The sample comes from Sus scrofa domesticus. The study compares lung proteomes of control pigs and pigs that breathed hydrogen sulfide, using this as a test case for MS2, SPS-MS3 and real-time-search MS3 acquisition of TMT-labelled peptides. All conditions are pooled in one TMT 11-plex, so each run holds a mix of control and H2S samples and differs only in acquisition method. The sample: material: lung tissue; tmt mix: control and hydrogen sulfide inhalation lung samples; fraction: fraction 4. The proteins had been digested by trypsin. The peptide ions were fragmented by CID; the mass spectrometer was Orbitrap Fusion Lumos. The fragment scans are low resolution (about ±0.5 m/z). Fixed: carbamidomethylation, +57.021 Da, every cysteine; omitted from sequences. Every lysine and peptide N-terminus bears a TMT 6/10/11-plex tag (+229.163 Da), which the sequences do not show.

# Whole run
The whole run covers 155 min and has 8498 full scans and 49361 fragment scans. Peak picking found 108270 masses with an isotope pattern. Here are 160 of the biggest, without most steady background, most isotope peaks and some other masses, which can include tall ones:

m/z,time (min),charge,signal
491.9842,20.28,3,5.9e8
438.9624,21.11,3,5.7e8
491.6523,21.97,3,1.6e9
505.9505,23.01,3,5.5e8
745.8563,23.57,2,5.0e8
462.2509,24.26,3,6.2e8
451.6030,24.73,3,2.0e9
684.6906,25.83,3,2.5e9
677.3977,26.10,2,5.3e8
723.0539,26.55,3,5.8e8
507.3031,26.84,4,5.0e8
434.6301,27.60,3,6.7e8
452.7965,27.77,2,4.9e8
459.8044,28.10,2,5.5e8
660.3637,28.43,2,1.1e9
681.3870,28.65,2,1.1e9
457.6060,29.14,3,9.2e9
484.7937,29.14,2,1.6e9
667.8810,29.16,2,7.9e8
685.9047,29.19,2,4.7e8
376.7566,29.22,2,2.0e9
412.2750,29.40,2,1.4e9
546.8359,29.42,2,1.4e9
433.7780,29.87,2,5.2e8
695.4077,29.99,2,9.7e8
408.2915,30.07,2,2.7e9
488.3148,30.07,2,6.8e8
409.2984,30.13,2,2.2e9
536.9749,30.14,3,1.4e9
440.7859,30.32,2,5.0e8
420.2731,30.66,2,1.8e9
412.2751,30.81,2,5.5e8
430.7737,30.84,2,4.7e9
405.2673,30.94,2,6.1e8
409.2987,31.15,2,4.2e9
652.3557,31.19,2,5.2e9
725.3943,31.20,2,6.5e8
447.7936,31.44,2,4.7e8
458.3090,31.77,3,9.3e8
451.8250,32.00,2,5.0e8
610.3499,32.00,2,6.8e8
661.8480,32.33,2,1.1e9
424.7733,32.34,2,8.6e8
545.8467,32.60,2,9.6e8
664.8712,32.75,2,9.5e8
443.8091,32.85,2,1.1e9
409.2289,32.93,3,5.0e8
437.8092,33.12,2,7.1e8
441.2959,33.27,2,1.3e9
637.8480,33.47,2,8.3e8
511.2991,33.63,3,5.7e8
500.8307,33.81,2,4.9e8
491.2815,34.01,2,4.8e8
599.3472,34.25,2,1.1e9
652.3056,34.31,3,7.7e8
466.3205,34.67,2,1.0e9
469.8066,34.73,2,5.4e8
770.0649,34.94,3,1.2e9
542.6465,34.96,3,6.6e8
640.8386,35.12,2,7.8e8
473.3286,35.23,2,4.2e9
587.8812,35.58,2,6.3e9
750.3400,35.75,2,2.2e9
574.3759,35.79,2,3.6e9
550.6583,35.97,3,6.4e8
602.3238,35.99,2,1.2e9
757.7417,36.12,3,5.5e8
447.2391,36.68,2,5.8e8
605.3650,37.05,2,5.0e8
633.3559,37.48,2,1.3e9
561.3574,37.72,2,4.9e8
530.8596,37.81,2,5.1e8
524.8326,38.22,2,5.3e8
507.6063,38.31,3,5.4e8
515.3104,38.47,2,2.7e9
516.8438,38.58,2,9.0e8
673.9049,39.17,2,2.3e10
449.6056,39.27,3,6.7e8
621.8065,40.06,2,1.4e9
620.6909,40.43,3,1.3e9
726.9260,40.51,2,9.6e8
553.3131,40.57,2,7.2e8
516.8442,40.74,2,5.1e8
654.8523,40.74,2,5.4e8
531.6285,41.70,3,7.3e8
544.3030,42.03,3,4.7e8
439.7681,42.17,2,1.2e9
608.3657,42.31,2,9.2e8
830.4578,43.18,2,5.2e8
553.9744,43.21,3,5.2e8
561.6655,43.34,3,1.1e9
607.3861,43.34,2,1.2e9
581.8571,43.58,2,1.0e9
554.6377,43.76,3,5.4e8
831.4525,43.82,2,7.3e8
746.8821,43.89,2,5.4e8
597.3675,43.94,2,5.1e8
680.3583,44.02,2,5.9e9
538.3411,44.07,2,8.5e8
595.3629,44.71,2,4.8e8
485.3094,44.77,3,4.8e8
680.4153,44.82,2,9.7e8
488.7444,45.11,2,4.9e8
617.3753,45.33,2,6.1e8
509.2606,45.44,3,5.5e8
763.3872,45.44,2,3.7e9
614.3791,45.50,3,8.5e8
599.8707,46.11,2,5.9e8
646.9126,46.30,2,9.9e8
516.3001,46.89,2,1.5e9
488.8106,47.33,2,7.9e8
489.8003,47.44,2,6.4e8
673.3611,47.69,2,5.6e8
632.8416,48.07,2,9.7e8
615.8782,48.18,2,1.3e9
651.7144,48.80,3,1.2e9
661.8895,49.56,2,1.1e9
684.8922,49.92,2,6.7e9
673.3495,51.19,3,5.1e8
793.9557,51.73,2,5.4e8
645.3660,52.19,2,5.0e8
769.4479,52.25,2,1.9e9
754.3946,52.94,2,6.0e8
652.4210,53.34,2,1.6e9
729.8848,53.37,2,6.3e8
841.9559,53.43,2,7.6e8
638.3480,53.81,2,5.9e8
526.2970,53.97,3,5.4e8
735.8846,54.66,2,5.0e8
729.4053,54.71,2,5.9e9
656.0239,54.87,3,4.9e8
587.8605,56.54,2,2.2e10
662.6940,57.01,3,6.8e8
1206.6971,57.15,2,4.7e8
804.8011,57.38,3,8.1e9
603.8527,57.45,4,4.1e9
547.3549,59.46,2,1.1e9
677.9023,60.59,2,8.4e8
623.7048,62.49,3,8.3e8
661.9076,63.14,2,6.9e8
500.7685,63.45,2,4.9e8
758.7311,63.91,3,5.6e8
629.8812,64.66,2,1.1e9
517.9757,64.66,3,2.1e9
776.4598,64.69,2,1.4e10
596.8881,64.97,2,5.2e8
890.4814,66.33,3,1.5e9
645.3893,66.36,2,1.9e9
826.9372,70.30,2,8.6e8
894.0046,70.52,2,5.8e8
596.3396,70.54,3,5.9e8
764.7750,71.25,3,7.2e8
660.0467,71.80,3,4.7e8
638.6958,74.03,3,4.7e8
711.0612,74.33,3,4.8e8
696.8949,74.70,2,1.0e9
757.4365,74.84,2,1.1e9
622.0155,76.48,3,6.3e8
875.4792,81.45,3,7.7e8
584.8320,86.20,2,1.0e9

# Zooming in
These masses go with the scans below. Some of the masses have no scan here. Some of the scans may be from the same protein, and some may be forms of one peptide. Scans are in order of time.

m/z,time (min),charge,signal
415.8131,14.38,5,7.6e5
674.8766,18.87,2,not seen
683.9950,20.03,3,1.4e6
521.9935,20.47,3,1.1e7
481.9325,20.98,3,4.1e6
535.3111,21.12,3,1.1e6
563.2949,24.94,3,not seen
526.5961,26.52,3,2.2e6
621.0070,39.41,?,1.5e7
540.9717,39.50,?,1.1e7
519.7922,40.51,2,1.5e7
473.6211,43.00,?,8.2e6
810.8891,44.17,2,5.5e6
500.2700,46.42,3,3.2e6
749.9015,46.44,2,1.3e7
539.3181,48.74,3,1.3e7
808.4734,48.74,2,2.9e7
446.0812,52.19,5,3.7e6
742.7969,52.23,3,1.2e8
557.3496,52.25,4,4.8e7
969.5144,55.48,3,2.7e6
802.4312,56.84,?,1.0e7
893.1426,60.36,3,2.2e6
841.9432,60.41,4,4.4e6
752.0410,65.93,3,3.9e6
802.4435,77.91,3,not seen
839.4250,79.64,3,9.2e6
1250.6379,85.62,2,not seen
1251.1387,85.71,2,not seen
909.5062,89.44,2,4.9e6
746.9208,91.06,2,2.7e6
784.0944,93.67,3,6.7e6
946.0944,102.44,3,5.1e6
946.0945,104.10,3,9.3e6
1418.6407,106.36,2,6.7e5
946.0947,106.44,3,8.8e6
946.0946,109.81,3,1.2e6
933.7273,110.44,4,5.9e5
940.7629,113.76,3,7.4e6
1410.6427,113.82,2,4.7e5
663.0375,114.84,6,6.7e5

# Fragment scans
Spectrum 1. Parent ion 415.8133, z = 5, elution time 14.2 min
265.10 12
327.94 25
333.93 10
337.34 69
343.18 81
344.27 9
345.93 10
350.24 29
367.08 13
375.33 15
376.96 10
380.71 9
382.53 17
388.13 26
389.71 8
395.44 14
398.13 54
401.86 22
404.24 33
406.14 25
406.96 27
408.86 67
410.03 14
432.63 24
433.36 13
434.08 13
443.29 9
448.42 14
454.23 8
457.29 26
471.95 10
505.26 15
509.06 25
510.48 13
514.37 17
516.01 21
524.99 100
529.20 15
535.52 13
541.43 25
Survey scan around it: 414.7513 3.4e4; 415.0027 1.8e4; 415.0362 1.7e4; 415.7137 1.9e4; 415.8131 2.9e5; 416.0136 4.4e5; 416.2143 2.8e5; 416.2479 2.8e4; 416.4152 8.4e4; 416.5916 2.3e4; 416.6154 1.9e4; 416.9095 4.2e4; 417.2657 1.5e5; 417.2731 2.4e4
Fragment assignments:
375.33 y3 +AER
529.20 y5 +GP
524.99 y10++
367.08 b1 +H
454.23 b2 or y4-H2O
Hits:
- HSPPQHNPSPTHGPAER (confidence 99%)
Source protein: Sphingomyelin phosphodiesterase 2 (SMPD2, F1RSY4)

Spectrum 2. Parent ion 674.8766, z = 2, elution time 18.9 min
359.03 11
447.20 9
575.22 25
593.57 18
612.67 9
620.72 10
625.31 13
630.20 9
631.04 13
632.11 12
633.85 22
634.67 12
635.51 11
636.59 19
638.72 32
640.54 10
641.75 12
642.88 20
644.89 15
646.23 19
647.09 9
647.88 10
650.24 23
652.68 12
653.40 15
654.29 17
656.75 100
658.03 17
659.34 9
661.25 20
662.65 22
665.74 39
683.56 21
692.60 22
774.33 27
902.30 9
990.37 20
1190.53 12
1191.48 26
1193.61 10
Fragment assignments:
447.20 y2 +AK
575.22 y4 +GA
990.37 y8
359.03 b1 +E
774.33 b5
902.30 b7 +GA
665.74 p-H2O++
Hits:
- ETGQEGAAK (confidence 98%)
Source protein: E3 ubiquitin/ISG15 ligase TRIM25 (TRIM25, A0A8D0RB89)

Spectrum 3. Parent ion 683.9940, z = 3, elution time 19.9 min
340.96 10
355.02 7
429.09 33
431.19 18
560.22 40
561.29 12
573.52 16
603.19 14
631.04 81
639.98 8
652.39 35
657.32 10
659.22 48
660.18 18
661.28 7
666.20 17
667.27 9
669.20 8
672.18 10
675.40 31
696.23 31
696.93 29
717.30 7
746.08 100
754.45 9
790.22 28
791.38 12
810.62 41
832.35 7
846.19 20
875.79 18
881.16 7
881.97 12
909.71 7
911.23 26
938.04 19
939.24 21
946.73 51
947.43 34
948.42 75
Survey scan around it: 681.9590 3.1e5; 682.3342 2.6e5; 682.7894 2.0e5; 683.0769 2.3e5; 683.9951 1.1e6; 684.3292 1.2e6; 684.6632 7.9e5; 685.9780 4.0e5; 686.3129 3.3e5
Fragment assignments:
431.19 y5
560.22 y6 +E
675.40 y7 +D
790.22 y8 +D
696.23 y11++ +KED
875.79 y15++
659.22 b5
573.52 b7++ +KE
631.04 b8++ +D
746.08 b10++ +DD
810.62 b11++ +E
846.19 b12++ +A
909.71 b14++ +AG
657.32 y7-H2O
561.29 y6 isotope
660.18 b5 isotope
791.38 y8 isotope
Hits:
- AGGEDKEDDDEAAGGR (confidence 99%)
Source protein: Zinc finger protein 787 (ZNF787, A0A4X1T5F2)

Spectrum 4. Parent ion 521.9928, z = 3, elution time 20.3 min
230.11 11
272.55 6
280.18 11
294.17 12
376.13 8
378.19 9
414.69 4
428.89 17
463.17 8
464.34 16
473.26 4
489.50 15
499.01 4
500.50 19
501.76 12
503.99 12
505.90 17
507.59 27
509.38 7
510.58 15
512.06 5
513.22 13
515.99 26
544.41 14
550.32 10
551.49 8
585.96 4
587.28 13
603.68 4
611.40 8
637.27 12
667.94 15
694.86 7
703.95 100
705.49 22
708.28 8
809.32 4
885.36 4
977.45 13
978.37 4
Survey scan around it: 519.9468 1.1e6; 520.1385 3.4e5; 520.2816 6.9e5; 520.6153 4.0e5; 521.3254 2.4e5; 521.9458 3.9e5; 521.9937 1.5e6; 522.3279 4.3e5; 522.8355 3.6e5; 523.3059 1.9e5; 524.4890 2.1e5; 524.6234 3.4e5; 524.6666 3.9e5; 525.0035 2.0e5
Fragment assignments:
376.13 y1 +K
463.17 y2 +S
550.32 y3 +S
637.27 y4 +S
708.28 y5 +A
809.32 y6 +T
977.45 y8 +PA
489.50 y8++
587.28 b1 +K
294.17 b1++
378.19 b3++ +PA
428.89 b4++ +T
464.34 b5++ +A
507.59 b6++ +S
585.96 b8-H2O++
515.99 p-H2O+++
978.37 y8 isotope
Hits:
- KPATASSSK (confidence 99%)
Source protein: E3 ubiquitin/ISG15 ligase TRIM25 (TRIM25, A0A8D0RB89)

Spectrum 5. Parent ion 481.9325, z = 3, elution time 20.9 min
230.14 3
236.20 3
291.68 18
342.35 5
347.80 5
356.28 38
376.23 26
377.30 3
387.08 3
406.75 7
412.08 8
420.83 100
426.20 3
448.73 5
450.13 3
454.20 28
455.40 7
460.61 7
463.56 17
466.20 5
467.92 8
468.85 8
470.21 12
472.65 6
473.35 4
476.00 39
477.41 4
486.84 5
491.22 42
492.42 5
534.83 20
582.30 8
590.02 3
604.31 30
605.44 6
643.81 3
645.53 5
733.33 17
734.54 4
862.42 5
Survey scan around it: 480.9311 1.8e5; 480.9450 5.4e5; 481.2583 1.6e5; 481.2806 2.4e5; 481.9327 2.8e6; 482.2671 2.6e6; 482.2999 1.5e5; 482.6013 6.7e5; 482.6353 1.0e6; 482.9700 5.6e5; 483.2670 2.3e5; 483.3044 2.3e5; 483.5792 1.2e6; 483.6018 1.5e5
Fragment assignments:
376.23 y1 +K
491.22 y2 +D
604.31 y3 +L
733.33 y4 +E
862.42 y5 +E
454.20 b2 +SH
582.30 b3 +Q
291.68 b3++
356.28 b4++ +E
420.83 b5++ +E
477.41 b6++ +L
534.83 b7++ +D
426.20 a2
476.00 p-H2O+++
377.30 y1 isotope
455.40 b2 isotope
492.42 y2 isotope
605.44 y3 isotope
Hits:
- SHQEELDK (confidence 99%)
Source protein: peptidylprolyl isomerase (A0A8D1RJ64)

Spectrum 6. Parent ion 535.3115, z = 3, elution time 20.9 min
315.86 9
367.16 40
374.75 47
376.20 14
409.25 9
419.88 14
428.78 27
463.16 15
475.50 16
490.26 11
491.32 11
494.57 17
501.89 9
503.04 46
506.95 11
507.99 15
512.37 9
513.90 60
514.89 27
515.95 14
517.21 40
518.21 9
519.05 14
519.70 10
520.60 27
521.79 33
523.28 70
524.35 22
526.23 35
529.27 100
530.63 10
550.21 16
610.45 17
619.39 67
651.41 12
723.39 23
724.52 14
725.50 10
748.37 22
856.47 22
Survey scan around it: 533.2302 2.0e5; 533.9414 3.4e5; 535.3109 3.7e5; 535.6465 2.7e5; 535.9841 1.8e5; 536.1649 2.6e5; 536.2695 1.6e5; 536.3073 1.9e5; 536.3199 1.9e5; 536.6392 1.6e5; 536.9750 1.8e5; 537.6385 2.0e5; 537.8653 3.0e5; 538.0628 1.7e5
Fragment assignments:
376.20 y1 +K
463.16 y2 +S
550.21 y3 +S
651.41 y4 +T
748.37 y5 +P
374.75 y5++
619.39 y10++
367.16 b1 +H
856.47 b6
428.78 b6++
419.88 b6-H2O++
529.27 p-H2O+++
Hits:
- HPPPPTPTSSK (confidence 85%)
- another sequence or form (confidence 15%)
Source protein: Kunitz-type protease inhibitor 1 (SPINT1, A0A8D0NKA8)

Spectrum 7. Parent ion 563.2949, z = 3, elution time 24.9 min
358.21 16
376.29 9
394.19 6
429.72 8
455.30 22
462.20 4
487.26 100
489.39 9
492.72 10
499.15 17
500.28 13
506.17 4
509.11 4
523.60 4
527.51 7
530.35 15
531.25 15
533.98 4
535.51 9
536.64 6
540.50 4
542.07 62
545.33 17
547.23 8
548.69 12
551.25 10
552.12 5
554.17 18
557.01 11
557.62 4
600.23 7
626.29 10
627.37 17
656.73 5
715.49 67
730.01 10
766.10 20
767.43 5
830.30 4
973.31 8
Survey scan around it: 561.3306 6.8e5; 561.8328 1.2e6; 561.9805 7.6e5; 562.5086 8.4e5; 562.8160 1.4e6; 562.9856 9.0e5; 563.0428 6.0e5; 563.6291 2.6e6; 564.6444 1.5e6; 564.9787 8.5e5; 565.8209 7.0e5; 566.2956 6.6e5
Fragment assignments:
376.29 y1 +K
489.39 y2 +L
715.49 y4 +PE
548.69 y8++
506.17 b2 +M[Oxidation]E
394.19 b5++ +SHG
429.72 b6++ +A
973.31 b7 +D
487.26 b7++
600.23 b9++ +PE
358.21 y4++ or y1-H2O
Hits:
- M[Oxidation]ESHGADPELK (confidence 99%)
Source protein: Hydroxysteroid dehydrogenase-like protein 2 (A0A8D1J0J6)

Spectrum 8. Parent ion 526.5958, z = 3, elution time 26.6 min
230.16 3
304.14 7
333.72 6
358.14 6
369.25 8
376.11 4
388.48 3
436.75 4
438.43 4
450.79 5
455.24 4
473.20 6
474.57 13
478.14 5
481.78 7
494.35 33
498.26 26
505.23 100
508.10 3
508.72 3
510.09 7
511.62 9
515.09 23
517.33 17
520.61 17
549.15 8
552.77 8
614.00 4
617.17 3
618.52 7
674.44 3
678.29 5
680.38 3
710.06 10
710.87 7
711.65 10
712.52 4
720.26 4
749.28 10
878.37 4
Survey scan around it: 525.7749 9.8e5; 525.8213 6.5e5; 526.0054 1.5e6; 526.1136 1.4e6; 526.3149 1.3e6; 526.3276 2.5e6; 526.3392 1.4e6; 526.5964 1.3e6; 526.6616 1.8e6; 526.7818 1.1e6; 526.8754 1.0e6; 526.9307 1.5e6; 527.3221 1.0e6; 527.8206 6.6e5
Fragment assignments:
478.14 y4
549.15 y5 +A
678.29 y6 +E
333.72 b4++
369.25 b5++ +A
450.79 b6++ +Y
515.09 b7++ +E
505.23 y9-H2O++
520.61 p-H2O+++
Hits:
- AHIDAYEAN[Deamidated]STR (confidence 90%)
Source protein: E3 ubiquitin/ISG15 ligase TRIM25 (TRIM25, A0A8D0RB89)

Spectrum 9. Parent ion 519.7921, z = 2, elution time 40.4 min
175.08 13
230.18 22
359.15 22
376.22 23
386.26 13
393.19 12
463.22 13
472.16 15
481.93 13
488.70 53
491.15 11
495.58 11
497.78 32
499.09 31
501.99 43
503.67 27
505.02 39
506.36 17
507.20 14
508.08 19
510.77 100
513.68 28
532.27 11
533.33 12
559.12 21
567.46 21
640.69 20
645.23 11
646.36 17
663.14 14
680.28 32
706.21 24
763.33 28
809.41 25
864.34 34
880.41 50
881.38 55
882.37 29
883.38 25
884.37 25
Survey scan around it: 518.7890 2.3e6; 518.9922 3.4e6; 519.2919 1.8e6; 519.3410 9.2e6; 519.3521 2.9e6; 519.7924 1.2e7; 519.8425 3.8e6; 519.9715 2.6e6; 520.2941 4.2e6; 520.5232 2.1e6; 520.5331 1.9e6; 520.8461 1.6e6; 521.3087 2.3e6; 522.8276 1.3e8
Fragment assignments:
175.08 y1 +R
680.28 y6
359.15 b1 +E
472.16 b2 +L
559.12 b3 +S
706.21 b4 +F
763.33 b5 +G
864.34 b6 +T
510.77 p-H2O++
Hits:
- ELSFGTR (confidence 98%)
Source protein: Uridine 5'-monophosphate synthase (UMPS, F1SQ55)

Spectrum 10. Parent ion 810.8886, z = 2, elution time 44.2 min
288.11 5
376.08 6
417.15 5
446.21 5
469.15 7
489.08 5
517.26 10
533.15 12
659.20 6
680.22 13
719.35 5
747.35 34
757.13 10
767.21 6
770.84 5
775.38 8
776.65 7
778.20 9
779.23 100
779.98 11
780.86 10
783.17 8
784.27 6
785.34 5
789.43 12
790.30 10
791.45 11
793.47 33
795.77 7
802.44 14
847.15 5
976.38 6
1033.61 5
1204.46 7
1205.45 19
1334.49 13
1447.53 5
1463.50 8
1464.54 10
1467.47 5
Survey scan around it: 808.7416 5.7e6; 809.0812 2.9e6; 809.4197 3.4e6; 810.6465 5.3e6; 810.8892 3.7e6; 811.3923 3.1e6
Fragment assignments:
288.11 y2 +IR
417.15 y3 +E
847.15 b5
976.38 b6 +E
1204.46 b8 +ID
Hits:
- CQAEEEIDEIR (confidence 90%)
Source protein: peptidylprolyl isomerase (A0A8D1RJ64)

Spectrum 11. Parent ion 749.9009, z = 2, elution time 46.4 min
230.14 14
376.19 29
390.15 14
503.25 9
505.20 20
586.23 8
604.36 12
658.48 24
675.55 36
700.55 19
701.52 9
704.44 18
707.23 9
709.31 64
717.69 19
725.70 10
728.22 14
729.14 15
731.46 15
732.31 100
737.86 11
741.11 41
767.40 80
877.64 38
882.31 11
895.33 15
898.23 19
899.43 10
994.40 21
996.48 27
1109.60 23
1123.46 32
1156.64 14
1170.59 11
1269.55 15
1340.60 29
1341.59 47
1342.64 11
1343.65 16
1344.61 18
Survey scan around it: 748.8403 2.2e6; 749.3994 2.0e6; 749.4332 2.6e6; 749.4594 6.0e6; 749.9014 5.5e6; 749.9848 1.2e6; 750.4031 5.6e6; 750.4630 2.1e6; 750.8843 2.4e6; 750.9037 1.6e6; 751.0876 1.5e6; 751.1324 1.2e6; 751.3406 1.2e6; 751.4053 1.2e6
Fragment assignments:
376.19 y1 +K
505.20 y2 +E
604.36 y3 +V
767.40 y4 +Y
882.31 y5 +D
996.48 y6 +N
1109.60 y7 +I
390.15 b1 +C
503.25 b2 +I
732.31 b4 +ND
895.33 b5 +Y
994.40 b6 +V
1123.46 b7 +E
586.23 y3-H2O
741.11 p-H2O++
Hits:
- CINDYVEK (confidence 99%)
Source protein: Alpha-1-antitrypsin (SERPINA1, P50447)

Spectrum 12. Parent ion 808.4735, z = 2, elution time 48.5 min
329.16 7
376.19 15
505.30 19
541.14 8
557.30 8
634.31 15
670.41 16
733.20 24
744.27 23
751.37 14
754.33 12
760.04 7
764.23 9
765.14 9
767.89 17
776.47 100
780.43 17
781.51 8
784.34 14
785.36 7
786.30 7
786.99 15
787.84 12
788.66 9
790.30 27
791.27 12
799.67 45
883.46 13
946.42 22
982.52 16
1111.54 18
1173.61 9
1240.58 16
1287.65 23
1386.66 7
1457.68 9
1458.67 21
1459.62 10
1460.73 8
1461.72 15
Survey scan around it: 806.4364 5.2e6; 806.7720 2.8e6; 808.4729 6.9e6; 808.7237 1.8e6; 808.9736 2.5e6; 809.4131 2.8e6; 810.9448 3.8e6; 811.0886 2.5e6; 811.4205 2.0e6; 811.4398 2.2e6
Fragment assignments:
376.19 y1 +K
505.30 y2 +E
634.31 y3 +E
946.42 y6 +NVV
1173.61 y8 +NL
1287.65 y9 +N
329.16 b1 +V
557.30 b3 +NN
670.41 b4 +L
784.34 b5 +N
883.46 b6 +V
982.52 b7 +V
1111.54 b8 +E
1240.58 b9 +E
799.67 p-H2O++
785.36 b5 isotope
Hits:
- VNNLNVVEEK (confidence 99%)
Source protein: Superoxide dismutase [Mn], mitochondrial (SOD2, P28768)

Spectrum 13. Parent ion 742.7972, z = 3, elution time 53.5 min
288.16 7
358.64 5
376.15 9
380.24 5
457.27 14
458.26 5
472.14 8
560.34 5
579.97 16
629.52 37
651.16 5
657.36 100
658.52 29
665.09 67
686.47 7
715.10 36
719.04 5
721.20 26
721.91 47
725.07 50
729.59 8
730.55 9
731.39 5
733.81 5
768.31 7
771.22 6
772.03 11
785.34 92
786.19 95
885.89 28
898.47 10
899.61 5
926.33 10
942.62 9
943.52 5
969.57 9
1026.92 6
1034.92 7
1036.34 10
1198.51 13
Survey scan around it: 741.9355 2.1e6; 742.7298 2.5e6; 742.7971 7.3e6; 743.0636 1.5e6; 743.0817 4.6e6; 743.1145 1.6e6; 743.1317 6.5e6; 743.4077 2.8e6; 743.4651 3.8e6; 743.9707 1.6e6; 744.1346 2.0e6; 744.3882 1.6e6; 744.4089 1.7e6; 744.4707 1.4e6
Fragment assignments:
376.15 y1 +K
560.34 y3 +AL
657.36 y4 +P
898.47 y6 +LQ
969.57 y7 +A
380.24 b3++ +KGD
579.97 b7++
629.52 b8++ +V
665.09 b9++ +A
721.91 b10++ +L
926.33 b14++
472.14 y2-NH3
768.31 y5-NH3
785.34 y5 or b11++
658.52 y4 isotope
899.61 y6 isotope
Hits:
- KGDVTAQVALQPALK (confidence 99%)
Source protein: Superoxide dismutase [Mn], mitochondrial (SOD2, P28768)

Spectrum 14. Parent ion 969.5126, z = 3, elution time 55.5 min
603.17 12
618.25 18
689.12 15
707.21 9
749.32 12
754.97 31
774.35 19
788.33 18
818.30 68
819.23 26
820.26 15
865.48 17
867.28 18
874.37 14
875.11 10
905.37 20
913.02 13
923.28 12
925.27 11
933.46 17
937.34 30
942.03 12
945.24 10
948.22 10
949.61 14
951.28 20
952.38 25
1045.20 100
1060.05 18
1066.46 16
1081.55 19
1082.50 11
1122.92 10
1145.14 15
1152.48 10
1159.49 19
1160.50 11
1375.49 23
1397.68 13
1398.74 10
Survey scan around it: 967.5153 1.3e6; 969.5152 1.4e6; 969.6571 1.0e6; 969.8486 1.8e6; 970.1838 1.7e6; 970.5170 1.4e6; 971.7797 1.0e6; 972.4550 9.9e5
Fragment assignments:
818.30 y5
933.46 y6 +D
1159.49 y8 +PE
1060.05 y14++
707.21 y14+++
788.33 b6
874.37 b12++
923.28 b13++ +P
1045.20 b15++ +ED
865.48 b12-H2O++
819.23 y5 isotope
1160.50 y8 isotope
Hits:
- VSISGDKVELTCPEDPESEK (confidence 90%)
Source protein: T-cell surface glycoprotein CD3 epsilon chain (CD3E, Q7YRN2)

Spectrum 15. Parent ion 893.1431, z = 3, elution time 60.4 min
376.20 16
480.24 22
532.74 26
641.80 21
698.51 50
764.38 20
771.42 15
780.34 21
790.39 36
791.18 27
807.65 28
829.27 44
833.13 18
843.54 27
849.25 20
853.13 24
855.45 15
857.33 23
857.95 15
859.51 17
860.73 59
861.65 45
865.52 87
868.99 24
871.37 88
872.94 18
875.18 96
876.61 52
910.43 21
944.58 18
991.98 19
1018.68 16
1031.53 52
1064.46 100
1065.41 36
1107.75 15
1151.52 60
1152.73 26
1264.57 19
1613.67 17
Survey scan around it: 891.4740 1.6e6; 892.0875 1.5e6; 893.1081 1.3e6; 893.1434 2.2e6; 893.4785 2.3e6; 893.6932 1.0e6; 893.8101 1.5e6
Fragment assignments:
480.24 y4
910.43 y8
1064.46 y10 +PG
532.74 y10++
1151.52 y11 +S
1264.57 y12 +L
944.58 b8
764.38 b14++
1613.67 b15 +S
807.65 b15++
641.80 b12-H2O++
698.51 b13-H2O++
1031.53 y21++ or b9
1065.41 y10 isotope
Hits:
- AGEEGTLGSPATLLSPGPVAYPHAR (confidence 90%)
Source protein: PWWP domain containing 3A, DNA repair factor (PWWP3A, A0A8D1N7N1)

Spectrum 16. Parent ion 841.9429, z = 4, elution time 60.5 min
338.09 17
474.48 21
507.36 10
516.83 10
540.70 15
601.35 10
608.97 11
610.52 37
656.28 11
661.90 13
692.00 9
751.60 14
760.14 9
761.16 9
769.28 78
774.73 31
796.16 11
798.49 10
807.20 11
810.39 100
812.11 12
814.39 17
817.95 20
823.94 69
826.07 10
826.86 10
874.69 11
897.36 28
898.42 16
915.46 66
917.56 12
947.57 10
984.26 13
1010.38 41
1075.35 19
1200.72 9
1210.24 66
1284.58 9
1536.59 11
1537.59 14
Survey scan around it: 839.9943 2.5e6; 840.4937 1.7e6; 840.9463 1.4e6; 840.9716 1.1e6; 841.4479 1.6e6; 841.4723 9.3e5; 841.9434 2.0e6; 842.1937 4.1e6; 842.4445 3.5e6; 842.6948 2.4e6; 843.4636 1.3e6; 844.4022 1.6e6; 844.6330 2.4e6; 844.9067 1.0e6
Fragment assignments:
338.09 y2 +YR
897.36 y7
692.00 y12++
1536.59 y14 +PG
769.28 y14++
1075.35 y20++
810.39 b6
947.57 b7 +H
474.48 b7++
608.97 b10++ +PAT
915.46 b16++
610.52 b16+++
661.90 b18+++ +PG
751.60 b21+++ +PTA
1200.72 y23-H2O++
774.73 b13++ or y22+++
898.42 y7 isotope
Hits:
- ELPALGHPATPPHAPLPGPTASEPLAYDYR (confidence 90%)
Source protein: Rho GTPase-activating protein 27 (ARHGAP27, A0A8D1CCU0)

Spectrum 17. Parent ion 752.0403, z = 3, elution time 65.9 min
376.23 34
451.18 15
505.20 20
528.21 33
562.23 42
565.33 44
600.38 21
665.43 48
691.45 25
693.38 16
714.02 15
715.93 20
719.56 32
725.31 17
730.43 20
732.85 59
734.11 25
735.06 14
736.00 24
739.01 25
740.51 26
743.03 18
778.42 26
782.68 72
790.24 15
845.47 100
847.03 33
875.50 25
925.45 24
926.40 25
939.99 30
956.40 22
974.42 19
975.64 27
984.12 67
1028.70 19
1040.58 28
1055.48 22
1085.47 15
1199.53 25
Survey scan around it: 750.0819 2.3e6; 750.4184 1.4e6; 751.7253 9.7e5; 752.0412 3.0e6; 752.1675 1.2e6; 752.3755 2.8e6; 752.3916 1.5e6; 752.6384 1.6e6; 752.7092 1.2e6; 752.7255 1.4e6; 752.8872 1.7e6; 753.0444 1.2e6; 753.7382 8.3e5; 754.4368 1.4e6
Fragment assignments:
451.18 y3 +YLR
565.33 y4 +N
778.42 y6 +NV
925.45 y7 +F
1085.47 y8 +C
1199.53 y9 +N
600.38 y9++
714.02 y11++ +QV
1055.48 b8
528.21 b8++
665.43 b10++ +NC
739.01 b11++ +F
845.47 b13++ +NV
984.12 b15++ +NY
1040.58 b16++ +L
956.40 b7 or y16++
Hits:
- LSPGDEQVNCFNVNYLR (confidence 90%)
Source protein: Extracellular matrix protein 1 (ECM1, A0A0B8RTR5)

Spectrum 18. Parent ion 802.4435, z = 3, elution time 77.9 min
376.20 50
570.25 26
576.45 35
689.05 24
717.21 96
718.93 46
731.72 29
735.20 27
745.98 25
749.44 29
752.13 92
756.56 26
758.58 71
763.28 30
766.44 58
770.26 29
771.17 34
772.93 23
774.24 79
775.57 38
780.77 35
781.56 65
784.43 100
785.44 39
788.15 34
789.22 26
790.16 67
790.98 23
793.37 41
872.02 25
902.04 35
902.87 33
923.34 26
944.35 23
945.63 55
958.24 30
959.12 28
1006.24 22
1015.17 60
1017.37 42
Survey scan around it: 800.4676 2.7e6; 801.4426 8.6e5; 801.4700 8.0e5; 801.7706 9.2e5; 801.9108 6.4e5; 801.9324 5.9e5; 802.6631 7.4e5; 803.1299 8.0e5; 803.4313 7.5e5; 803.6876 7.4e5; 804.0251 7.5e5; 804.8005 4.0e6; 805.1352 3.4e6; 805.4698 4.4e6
Fragment assignments: nothing assigned
Hits: none found

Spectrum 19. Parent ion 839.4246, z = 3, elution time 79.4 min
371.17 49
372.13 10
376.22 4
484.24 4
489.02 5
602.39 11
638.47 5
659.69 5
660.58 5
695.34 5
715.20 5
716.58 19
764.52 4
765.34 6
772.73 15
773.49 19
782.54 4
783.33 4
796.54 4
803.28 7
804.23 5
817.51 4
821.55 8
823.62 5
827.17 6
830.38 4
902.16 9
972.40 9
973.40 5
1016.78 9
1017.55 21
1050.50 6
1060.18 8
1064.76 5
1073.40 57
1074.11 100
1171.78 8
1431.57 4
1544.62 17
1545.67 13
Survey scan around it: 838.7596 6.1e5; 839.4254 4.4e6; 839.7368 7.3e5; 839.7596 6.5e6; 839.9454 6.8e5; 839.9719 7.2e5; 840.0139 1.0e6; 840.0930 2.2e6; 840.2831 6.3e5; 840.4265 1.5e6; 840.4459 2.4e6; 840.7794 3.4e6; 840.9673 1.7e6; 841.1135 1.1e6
Fragment assignments:
371.17 y3 +PVR
484.24 y4 +I
972.40 y8
803.28 b5
1060.18 b7 +QE
659.69 b9++ +EE
1431.57 b10 +L
716.58 b10++
1544.62 b11 +I
772.73 b11++
902.16 b13++ +EE
1016.78 b15++ +DD
1073.40 b16++ +I
1171.78 b18++ +PV
372.13 y3 isotope
973.40 y8 isotope
1545.67 b11 isotope
Hits:
- AM[Oxidation]ELLQEEELIEEDDIPVR (confidence 90%)
Source protein: C4a anaphylatoxin (A0A8D1JAI8)

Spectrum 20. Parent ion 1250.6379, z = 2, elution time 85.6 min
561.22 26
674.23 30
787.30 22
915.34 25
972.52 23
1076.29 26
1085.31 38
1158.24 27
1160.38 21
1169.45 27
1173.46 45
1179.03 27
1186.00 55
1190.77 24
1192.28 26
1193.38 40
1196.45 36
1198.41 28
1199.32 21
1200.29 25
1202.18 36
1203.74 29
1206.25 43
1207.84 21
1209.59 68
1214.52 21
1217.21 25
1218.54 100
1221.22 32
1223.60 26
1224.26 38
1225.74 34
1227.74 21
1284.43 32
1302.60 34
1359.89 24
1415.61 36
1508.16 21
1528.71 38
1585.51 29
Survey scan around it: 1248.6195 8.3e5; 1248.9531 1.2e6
Against scan 19, this peptide measures about 15.99 Da lighter. Recurring here: that scan's y8. Shifted by that mass: scan 19's b5 to 787.30, b10 to 1415.61, b11 to 1528.71.
Fragment assignments:
972.52 y8
1085.31 y9 +I
1198.41 y10 +L
1585.51 y13 +EEE
561.22 b3 +AME
674.23 b4 +L
787.30 b5 +L
915.34 b6 +Q
1173.46 b8 +EE
1302.60 b9 +E
1415.61 b10 +L
1528.71 b11 +I
1284.43 b9-H2O
1199.32 y10 isotope
Hits:
- AMELLQEEELIEEDDIPVR (confidence 90%)
Source protein: C4a anaphylatoxin (A0A8D1JAI8)

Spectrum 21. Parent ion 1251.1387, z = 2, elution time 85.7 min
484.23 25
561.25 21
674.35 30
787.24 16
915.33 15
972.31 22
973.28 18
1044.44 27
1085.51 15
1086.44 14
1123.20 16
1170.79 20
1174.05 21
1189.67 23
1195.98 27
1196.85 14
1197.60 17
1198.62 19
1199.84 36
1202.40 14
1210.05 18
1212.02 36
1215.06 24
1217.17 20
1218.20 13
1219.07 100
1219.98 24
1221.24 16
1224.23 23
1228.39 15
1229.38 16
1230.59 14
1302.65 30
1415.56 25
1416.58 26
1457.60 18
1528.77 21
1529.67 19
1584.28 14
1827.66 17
Fragment assignments:
484.23 y4
972.31 y8
1085.51 y9 +I
1198.62 y10 +L
561.25 b3 +AME
674.35 b4 +L
787.24 b5 +L
915.33 b6 +Q
1044.44 b7 +E
1302.65 b9 +EE
1415.56 b10 +L
1528.77 b11 +I
1416.58 b10 isotope
1529.67 b11 isotope
Hits:
- AMELLQEEELIEEDDIPVR selected as M+1 (confidence 99%)
Source protein: C4a anaphylatoxin (A0A8D1JAI8)

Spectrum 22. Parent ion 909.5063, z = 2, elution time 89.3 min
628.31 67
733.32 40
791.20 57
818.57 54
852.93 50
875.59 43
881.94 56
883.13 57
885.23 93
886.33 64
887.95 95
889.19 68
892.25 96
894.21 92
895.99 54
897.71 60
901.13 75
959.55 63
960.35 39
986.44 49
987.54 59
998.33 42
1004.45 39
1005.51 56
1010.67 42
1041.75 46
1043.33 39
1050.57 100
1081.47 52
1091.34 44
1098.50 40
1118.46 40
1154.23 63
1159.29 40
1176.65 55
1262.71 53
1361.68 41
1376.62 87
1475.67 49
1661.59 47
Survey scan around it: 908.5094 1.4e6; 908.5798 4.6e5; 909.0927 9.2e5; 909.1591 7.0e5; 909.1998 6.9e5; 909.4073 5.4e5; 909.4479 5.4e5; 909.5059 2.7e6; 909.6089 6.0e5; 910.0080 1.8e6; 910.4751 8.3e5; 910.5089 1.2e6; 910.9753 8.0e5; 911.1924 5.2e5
Fragment assignments:
885.23 y8
986.44 y9 +T
1004.45 b7
886.33 y8 isotope
Hits:
- NVNFQTAINEILGR (confidence 60%)
- another sequence or form (confidence 40%)
Source protein: C4a anaphylatoxin (A0A8D1JAI8), if the peptide is right

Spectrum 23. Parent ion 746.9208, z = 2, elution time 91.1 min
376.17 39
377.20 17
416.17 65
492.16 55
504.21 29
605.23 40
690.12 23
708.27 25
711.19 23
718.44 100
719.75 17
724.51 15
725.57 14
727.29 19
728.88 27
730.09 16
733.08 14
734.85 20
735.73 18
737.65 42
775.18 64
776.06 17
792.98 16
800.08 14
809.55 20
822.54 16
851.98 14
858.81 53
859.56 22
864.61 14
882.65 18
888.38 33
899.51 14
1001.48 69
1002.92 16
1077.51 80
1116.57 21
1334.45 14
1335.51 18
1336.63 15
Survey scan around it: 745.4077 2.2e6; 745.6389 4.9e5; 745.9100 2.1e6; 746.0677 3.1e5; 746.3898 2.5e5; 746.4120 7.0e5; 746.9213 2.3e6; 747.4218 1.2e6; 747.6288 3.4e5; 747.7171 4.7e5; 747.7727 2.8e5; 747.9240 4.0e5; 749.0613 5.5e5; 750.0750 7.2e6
Fragment assignments:
416.17 y4
775.18 y7 +PFD
888.38 y8 +I
1001.48 y9 +L
1116.57 y10 +D
377.20 b1 +F
492.16 b2 +D
605.23 b3 +L
718.44 b4 +I
1077.51 b7 +PFD
737.65 p-H2O++
776.06 y7 isotope
Hits:
- FDLIPFDALGR (confidence 99%)
Source protein: C2 domain-containing protein (A0A8D0QGC3)

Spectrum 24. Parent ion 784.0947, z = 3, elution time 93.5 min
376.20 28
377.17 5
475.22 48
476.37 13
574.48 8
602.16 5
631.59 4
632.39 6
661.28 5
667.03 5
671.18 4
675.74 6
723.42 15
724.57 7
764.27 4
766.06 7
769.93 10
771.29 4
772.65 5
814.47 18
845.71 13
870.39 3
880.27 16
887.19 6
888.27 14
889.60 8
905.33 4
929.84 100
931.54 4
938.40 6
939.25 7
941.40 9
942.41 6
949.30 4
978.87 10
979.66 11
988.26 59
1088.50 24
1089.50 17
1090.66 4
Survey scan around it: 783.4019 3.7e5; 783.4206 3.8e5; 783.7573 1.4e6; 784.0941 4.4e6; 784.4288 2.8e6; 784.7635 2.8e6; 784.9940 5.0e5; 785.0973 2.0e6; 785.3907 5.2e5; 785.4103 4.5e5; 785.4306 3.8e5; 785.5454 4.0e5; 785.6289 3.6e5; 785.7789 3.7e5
Fragment assignments:
376.20 y1 +K
475.22 y2 +V
661.28 y4 +SV
905.33 y6 +DE
814.47 y12++
870.39 b6
941.40 b7 +A
1088.50 b8 +F
667.03 b10++ +PF
845.71 b13++ +LDE
938.40 b15++ +SV
988.26 b16++ +V
929.84 b15-H2O++
978.87 b16-H2O++
574.48 y3 or y8-H2O++
723.42 b5 or b11++
377.17 y1 isotope
476.37 y2 isotope
942.41 b7 isotope
1089.50 b8 isotope
Hits:
- ATGYTFAFPFLDESVVK (confidence 99%)
Source protein: Flavin-containing monooxygenase 1 (FMO1, P16549)

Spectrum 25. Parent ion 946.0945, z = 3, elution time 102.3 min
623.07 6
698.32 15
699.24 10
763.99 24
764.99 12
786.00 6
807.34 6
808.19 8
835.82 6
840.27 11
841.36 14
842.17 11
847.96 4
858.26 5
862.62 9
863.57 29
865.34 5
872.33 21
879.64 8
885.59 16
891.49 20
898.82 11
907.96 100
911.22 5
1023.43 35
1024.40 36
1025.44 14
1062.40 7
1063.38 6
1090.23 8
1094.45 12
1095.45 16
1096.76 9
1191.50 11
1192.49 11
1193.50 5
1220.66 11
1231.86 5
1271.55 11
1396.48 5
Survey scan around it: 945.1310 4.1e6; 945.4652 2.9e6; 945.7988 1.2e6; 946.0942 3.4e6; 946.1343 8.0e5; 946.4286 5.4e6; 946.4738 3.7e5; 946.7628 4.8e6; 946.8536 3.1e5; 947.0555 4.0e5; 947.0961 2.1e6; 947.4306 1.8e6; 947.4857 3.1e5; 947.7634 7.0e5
Fragment assignments:
1023.43 y9
1094.45 y10 +A
1062.40 b7
1191.50 b8 +E
698.32 b10++ +GM[Oxidation]
763.99 b11++ +M
807.34 b12++ +S
872.33 b13++ +E
1024.40 b17-H2O++
Hits:
- NPTDEYLEGM[Oxidation]MSEAPGPINFTMF (confidence 50%)
- NPTDEYLEGMM[Oxidation]SEAPGPINFTMF (confidence 5%)
- another sequence or form (confidence 45%)
Source protein: Myosin regulatory light polypeptide 9 (MYL9, P29269), if the peptide is right

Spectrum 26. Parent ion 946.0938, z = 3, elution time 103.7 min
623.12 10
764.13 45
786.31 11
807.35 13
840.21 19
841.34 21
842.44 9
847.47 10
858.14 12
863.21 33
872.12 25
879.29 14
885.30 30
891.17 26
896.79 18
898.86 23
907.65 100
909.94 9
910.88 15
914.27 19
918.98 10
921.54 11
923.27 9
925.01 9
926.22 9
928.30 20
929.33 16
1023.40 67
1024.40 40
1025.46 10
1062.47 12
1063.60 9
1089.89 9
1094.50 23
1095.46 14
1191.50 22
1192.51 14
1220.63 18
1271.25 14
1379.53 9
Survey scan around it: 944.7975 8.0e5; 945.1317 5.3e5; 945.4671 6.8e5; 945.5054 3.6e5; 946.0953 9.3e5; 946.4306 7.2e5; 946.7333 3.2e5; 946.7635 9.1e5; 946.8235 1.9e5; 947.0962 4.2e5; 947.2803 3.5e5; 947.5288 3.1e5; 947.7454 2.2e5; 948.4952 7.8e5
Fragment assignments:
1023.40 y9
1094.50 y10 +A
786.31 b5
1062.47 b7 +YL
1191.50 b8 +E
1379.53 b10 +GM
764.13 b11++ +M[Oxidation]
807.35 b12++ +S
872.12 b13++ +E
907.65 b14++ +A
1089.89 b18++
863.21 b13-H2O++
1024.40 y9 isotope
1063.60 b7 isotope
1095.46 y10 isotope
1192.51 b8 isotope
Hits:
- NPTDEYLEGMM[Oxidation]SEAPGPINFTMF (confidence 60%)
- NPTDEYLEGM[Oxidation]MSEAPGPINFTMF (confidence 30%)
Source protein: Myosin regulatory light polypeptide 9 (MYL9, P29269)

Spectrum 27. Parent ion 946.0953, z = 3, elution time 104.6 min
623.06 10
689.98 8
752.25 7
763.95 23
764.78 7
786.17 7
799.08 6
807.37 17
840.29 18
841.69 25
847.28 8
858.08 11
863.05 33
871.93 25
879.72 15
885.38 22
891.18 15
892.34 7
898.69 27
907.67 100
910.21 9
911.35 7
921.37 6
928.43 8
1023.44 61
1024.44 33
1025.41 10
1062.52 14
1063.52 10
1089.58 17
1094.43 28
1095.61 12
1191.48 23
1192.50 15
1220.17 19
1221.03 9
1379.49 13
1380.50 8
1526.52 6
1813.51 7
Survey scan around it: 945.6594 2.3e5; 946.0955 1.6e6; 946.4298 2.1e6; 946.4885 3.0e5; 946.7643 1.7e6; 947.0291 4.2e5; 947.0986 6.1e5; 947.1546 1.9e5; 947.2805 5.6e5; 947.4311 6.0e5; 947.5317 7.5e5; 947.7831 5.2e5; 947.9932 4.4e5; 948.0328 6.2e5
Fragment assignments:
1023.44 y9
1094.43 y10 +A
786.17 b5
1062.52 b7 +YL
1191.48 b8 +E
1379.49 b10 +GM
1526.52 b11 +M[Oxidation]
763.95 b11++
807.37 b12++ +S
871.93 b13++ +E
907.67 b14++ +A
1089.58 b18++
1220.17 b20++ +NF
863.05 b13-H2O++
921.37 a6
1024.44 y9 isotope
1063.52 b7 isotope
1095.61 y10 isotope
1192.50 b8 isotope
1380.50 b10 isotope
Hits:
- NPTDEYLEGMM[Oxidation]SEAPGPINFTMF (confidence 70%)
- NPTDEYLEGM[Oxidation]MSEAPGPINFTMF (confidence 20%)
Source protein: Myosin regulatory light polypeptide 9 (MYL9, P29269)

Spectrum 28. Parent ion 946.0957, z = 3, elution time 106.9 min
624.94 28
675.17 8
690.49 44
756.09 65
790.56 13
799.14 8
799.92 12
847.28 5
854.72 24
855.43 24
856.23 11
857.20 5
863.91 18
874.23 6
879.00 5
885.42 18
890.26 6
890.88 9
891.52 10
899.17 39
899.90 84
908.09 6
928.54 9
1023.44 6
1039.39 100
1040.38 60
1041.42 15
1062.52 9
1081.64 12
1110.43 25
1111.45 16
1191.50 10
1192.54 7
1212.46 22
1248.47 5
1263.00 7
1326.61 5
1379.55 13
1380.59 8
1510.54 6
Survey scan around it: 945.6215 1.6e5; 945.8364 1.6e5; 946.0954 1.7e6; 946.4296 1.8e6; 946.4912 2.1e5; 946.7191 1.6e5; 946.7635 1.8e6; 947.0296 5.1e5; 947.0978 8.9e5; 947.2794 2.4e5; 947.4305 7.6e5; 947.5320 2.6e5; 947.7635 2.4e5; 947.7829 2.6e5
Fragment assignments:
675.17 y5
885.42 y7 +PI
1039.39 y9 +PG
1110.43 y10 +A
1326.61 y12 +SE
1062.52 b7
1191.50 b8 +E
1248.47 b9 +G
624.94 b9++
1379.55 b10 +M
690.49 b10++
1510.54 b11 +M
756.09 b11++
799.14 b12++ +S
863.91 b13++ +E
899.17 b14++ +A
1081.64 b18++
1212.46 b20++ +NF
1263.00 b21++ +T
879.00 y16-H2O++
790.56 b12-H2O++
854.72 b13-H2O++
890.26 b14-H2O++
1040.38 y9 isotope
1111.45 y10 isotope
1192.54 b8 isotope
1380.59 b10 isotope
Hits:
- NPTDEYLEGMMSEAPGPINFTM[Oxidation]F (confidence 85%)
- another sequence or form (confidence 15%)
Source protein: Myosin regulatory light polypeptide 9 (MYL9, P29269)

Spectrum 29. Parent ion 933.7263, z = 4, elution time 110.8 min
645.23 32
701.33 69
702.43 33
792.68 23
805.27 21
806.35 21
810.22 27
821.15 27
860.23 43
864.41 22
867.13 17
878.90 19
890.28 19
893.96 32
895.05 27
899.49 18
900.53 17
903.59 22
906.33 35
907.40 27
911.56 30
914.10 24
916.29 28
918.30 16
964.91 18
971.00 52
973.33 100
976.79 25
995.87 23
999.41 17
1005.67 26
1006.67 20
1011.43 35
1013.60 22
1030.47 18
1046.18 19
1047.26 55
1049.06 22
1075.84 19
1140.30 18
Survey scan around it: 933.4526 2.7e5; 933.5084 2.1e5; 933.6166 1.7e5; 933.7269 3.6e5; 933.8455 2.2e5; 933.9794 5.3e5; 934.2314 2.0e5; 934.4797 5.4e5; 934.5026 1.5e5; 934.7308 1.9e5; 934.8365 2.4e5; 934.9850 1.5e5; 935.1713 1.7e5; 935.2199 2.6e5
Fragment assignments:
701.33 y4
864.41 y5 +Y
821.15 y13++
973.33 b17++
702.43 y4 isotope
Hits:
- AYAADIANQLATDAVQVFGGNGFNTEYPVEK (confidence 60%)
- another sequence or form (confidence 40%)
Source protein: Medium-chain specific acyl-CoA dehydrogenase, mitochondrial (ACADM, P41367), if the peptide is right

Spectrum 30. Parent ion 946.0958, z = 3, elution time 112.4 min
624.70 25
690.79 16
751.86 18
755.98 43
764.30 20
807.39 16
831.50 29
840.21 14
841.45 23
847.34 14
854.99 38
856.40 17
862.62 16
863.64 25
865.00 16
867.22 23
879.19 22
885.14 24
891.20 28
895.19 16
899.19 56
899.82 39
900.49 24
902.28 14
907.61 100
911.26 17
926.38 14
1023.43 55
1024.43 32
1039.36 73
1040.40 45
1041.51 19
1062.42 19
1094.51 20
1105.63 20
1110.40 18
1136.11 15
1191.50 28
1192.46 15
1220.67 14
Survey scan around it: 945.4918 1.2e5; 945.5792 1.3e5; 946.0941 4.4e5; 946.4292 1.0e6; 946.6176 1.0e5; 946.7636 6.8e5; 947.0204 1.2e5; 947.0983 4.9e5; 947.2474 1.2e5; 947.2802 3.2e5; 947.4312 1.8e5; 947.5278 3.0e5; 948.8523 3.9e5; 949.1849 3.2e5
Fragment assignments:
926.38 y8
1039.36 y9 +P[Oxidation]
1110.40 y10 +A
1062.42 b7
1191.50 b8 +E
755.98 b11++ +GMM
899.19 b14++ +SEA
854.99 b13-H2O++
1040.40 y9 isotope
1192.46 b8 isotope
Hits:
- NPTDEYLEGMMSEAP[Oxidation]GPINFTMF (confidence 35%)
- NPTDEYLEGMMSEAPGPINFTM[Oxidation]F (confidence 10%)
- NPTDEYLEGMM[Oxidation]SEAPGPINFTMF (confidence 5%)
- NPTDEYLEGM[Oxidation]MSEAPGPINFTMF (confidence 5%)
- another sequence or form (confidence 45%)
Source protein: Myosin regulatory light polypeptide 9 (MYL9, P29269), if the peptide is right

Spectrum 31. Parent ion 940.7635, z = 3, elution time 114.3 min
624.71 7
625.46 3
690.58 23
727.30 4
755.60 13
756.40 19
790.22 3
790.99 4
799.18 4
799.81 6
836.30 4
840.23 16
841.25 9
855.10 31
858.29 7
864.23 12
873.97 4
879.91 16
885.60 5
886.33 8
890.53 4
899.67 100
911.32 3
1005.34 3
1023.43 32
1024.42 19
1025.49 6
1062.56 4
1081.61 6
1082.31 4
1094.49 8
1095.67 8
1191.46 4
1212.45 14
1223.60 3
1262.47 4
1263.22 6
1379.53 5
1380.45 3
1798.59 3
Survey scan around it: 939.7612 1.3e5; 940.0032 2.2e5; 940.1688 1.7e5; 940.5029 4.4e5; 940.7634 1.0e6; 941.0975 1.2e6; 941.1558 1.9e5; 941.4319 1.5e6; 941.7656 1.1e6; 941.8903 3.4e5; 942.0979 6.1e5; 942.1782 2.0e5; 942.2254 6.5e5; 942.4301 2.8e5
Against scan 28, this peptide measures about 16.00 Da lighter. Shared peaks include scan 28's b8, b10, b10++, b11++, b12++, b13++, b18++ and b20++. Shifted by that mass: that scan's y9 to 1023.43, y10 to 1094.49.
Fragment assignments:
1023.43 y9
1094.49 y10 +A
1223.60 y11 +E
1062.56 b7
1191.46 b8 +E
1379.53 b10 +GM
690.58 b10++
755.60 b11++ +M
799.18 b12++ +S
864.23 b13++ +E
899.67 b14++ +A
1081.61 b18++
1212.45 b20++ +NF
1262.47 b21++ +T
1005.34 y9-H2O
790.22 b12-H2O++
855.10 b13-H2O++
890.53 b14-H2O++
1024.42 y9 isotope
1380.45 b10 isotope
Hits:
- NPTDEYLEGMMSEAPGPINFTMF (confidence 90%)
Source protein: Myosin regulatory light polypeptide 9 (MYL9, P29269)

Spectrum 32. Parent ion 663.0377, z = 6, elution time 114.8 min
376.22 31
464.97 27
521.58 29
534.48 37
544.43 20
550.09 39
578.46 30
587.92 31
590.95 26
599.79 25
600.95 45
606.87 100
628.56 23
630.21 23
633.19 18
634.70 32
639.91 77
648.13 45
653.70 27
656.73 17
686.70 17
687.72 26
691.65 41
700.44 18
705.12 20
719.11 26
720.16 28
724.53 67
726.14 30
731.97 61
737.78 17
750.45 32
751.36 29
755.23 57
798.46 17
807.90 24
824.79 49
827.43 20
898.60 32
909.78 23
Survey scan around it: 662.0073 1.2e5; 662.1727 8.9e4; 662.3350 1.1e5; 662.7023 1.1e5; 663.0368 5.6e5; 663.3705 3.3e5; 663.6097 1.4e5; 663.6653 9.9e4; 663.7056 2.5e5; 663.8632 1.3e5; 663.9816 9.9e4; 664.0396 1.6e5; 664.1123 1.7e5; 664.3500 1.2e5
Fragment assignments: nothing assigned
Hits: none found

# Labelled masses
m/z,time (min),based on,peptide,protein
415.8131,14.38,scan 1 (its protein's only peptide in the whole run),HSPPQHNPSPTHGPAER,SMPD2 (rests on one peptide)
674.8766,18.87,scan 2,ETGQEGAAK,TRIM25
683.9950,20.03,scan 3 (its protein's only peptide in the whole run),AGGEDKEDDDEAAGGR,ZNF787 (rests on one peptide)
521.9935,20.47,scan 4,KPATASSSK,TRIM25
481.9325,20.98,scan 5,SHQEELDK,peptidylprolyl isomerase (A0A8D1RJ64)
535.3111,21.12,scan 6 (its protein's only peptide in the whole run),HPPPPTPTSSK,SPINT1 (rests on one peptide)
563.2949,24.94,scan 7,M[Oxidation]ESHGADPELK,Hydroxysteroid dehydrogenase-like protein 2 (A0A8D1J0J6)
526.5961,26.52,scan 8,AHIDAYEAN[Deamidated]STR,TRIM25
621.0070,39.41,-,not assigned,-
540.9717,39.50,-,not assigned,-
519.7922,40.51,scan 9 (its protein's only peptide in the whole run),ELSFGTR,UMPS (rests on one peptide)
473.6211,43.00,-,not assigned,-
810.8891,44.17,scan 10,CQAEEEIDEIR,peptidylprolyl isomerase (A0A8D1RJ64)
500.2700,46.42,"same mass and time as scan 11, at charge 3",CINDYVEK,SERPINA1
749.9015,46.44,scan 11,CINDYVEK,SERPINA1
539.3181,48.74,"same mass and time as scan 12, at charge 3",VNNLNVVEEK,SOD2
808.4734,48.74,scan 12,VNNLNVVEEK,SOD2
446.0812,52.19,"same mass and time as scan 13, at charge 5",KGDVTAQVALQPALK,SOD2
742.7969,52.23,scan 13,KGDVTAQVALQPALK,SOD2
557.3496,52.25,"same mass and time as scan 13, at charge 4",KGDVTAQVALQPALK,SOD2
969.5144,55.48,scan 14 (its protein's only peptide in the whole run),VSISGDKVELTCPEDPESEK,CD3E (rests on one peptide)
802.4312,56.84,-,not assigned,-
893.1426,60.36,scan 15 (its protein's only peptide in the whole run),AGEEGTLGSPATLLSPGPVAYPHAR,PWWP3A (rests on one peptide)
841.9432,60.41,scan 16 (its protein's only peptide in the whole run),ELPALGHPATPPHAPLPGPTASEPLAYDYR,ARHGAP27 (rests on one peptide)
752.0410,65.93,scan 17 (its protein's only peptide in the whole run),LSPGDEQVNCFNVNYLR,ECM1 (rests on one peptide)
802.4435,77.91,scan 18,not assigned,-
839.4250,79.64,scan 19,AM[Oxidation]ELLQEEELIEEDDIPVR,C4a anaphylatoxin (A0A8D1JAI8)
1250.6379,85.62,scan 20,AMELLQEEELIEEDDIPVR,C4a anaphylatoxin (A0A8D1JAI8)
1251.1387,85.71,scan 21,AMELLQEEELIEEDDIPVR selected as M+1,C4a anaphylatoxin (A0A8D1JAI8)
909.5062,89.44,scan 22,NVNFQTAINEILGR (uncertain),"C4a anaphylatoxin (A0A8D1JAI8), if the peptide is right"
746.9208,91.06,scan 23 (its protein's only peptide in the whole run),FDLIPFDALGR,C2 domain-containing protein (A0A8D0QGC3) (rests on one peptide)
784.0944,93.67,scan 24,ATGYTFAFPFLDESVVK,FMO1
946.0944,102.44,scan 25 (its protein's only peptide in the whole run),NPTDEYLEGM[Oxidation]MSEAPGPINFTMF (uncertain),"MYL9, if the peptide is right (rests on one peptide)"
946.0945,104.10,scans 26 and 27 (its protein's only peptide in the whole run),NPTDEYLEGMM[Oxidation]SEAPGPINFTMF (site uncertain),MYL9 (rests on one peptide)
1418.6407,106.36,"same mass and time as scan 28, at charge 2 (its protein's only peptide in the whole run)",NPTDEYLEGMMSEAPGPINFTM[Oxidation]F,MYL9 (rests on one peptide)
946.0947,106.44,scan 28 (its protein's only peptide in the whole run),NPTDEYLEGMMSEAPGPINFTM[Oxidation]F,MYL9 (rests on one peptide)
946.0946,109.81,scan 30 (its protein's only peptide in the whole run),NPTDEYLEGMMSEAP[Oxidation]GPINFTMF (only a guess),"MYL9, if the peptide is right (rests on one peptide)"
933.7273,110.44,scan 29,AYAADIANQLATDAVQVFGGNGFNTEYPVEK (uncertain),"ACADM, if the peptide is right"
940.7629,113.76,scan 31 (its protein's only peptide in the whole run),NPTDEYLEGMMSEAPGPINFTMF,MYL9 (rests on one peptide)
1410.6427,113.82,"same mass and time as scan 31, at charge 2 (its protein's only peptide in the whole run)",NPTDEYLEGMMSEAPGPINFTMF,MYL9 (rests on one peptide)
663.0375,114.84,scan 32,not assigned,-

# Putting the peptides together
- Scans 2, 4 and 8: 3 peptides of E3 ubiquitin/ISG15 ligase TRIM25 (TRIM25, A0A8D0RB89). These scans cover residues 252-263, 398-406 and 419-427 of its 647 residues.
- Scans 5 and 10: 2 peptides of peptidylprolyl isomerase (A0A8D1RJ64). These scans cover residues 755-765 and 767-774 of its 1246 residues.
- Scans 12 and 13: 2 peptides of Superoxide dismutase [Mn], mitochondrial (SOD2, P28768). These scans cover residues 19-28 and 35-49 of its 144 residues.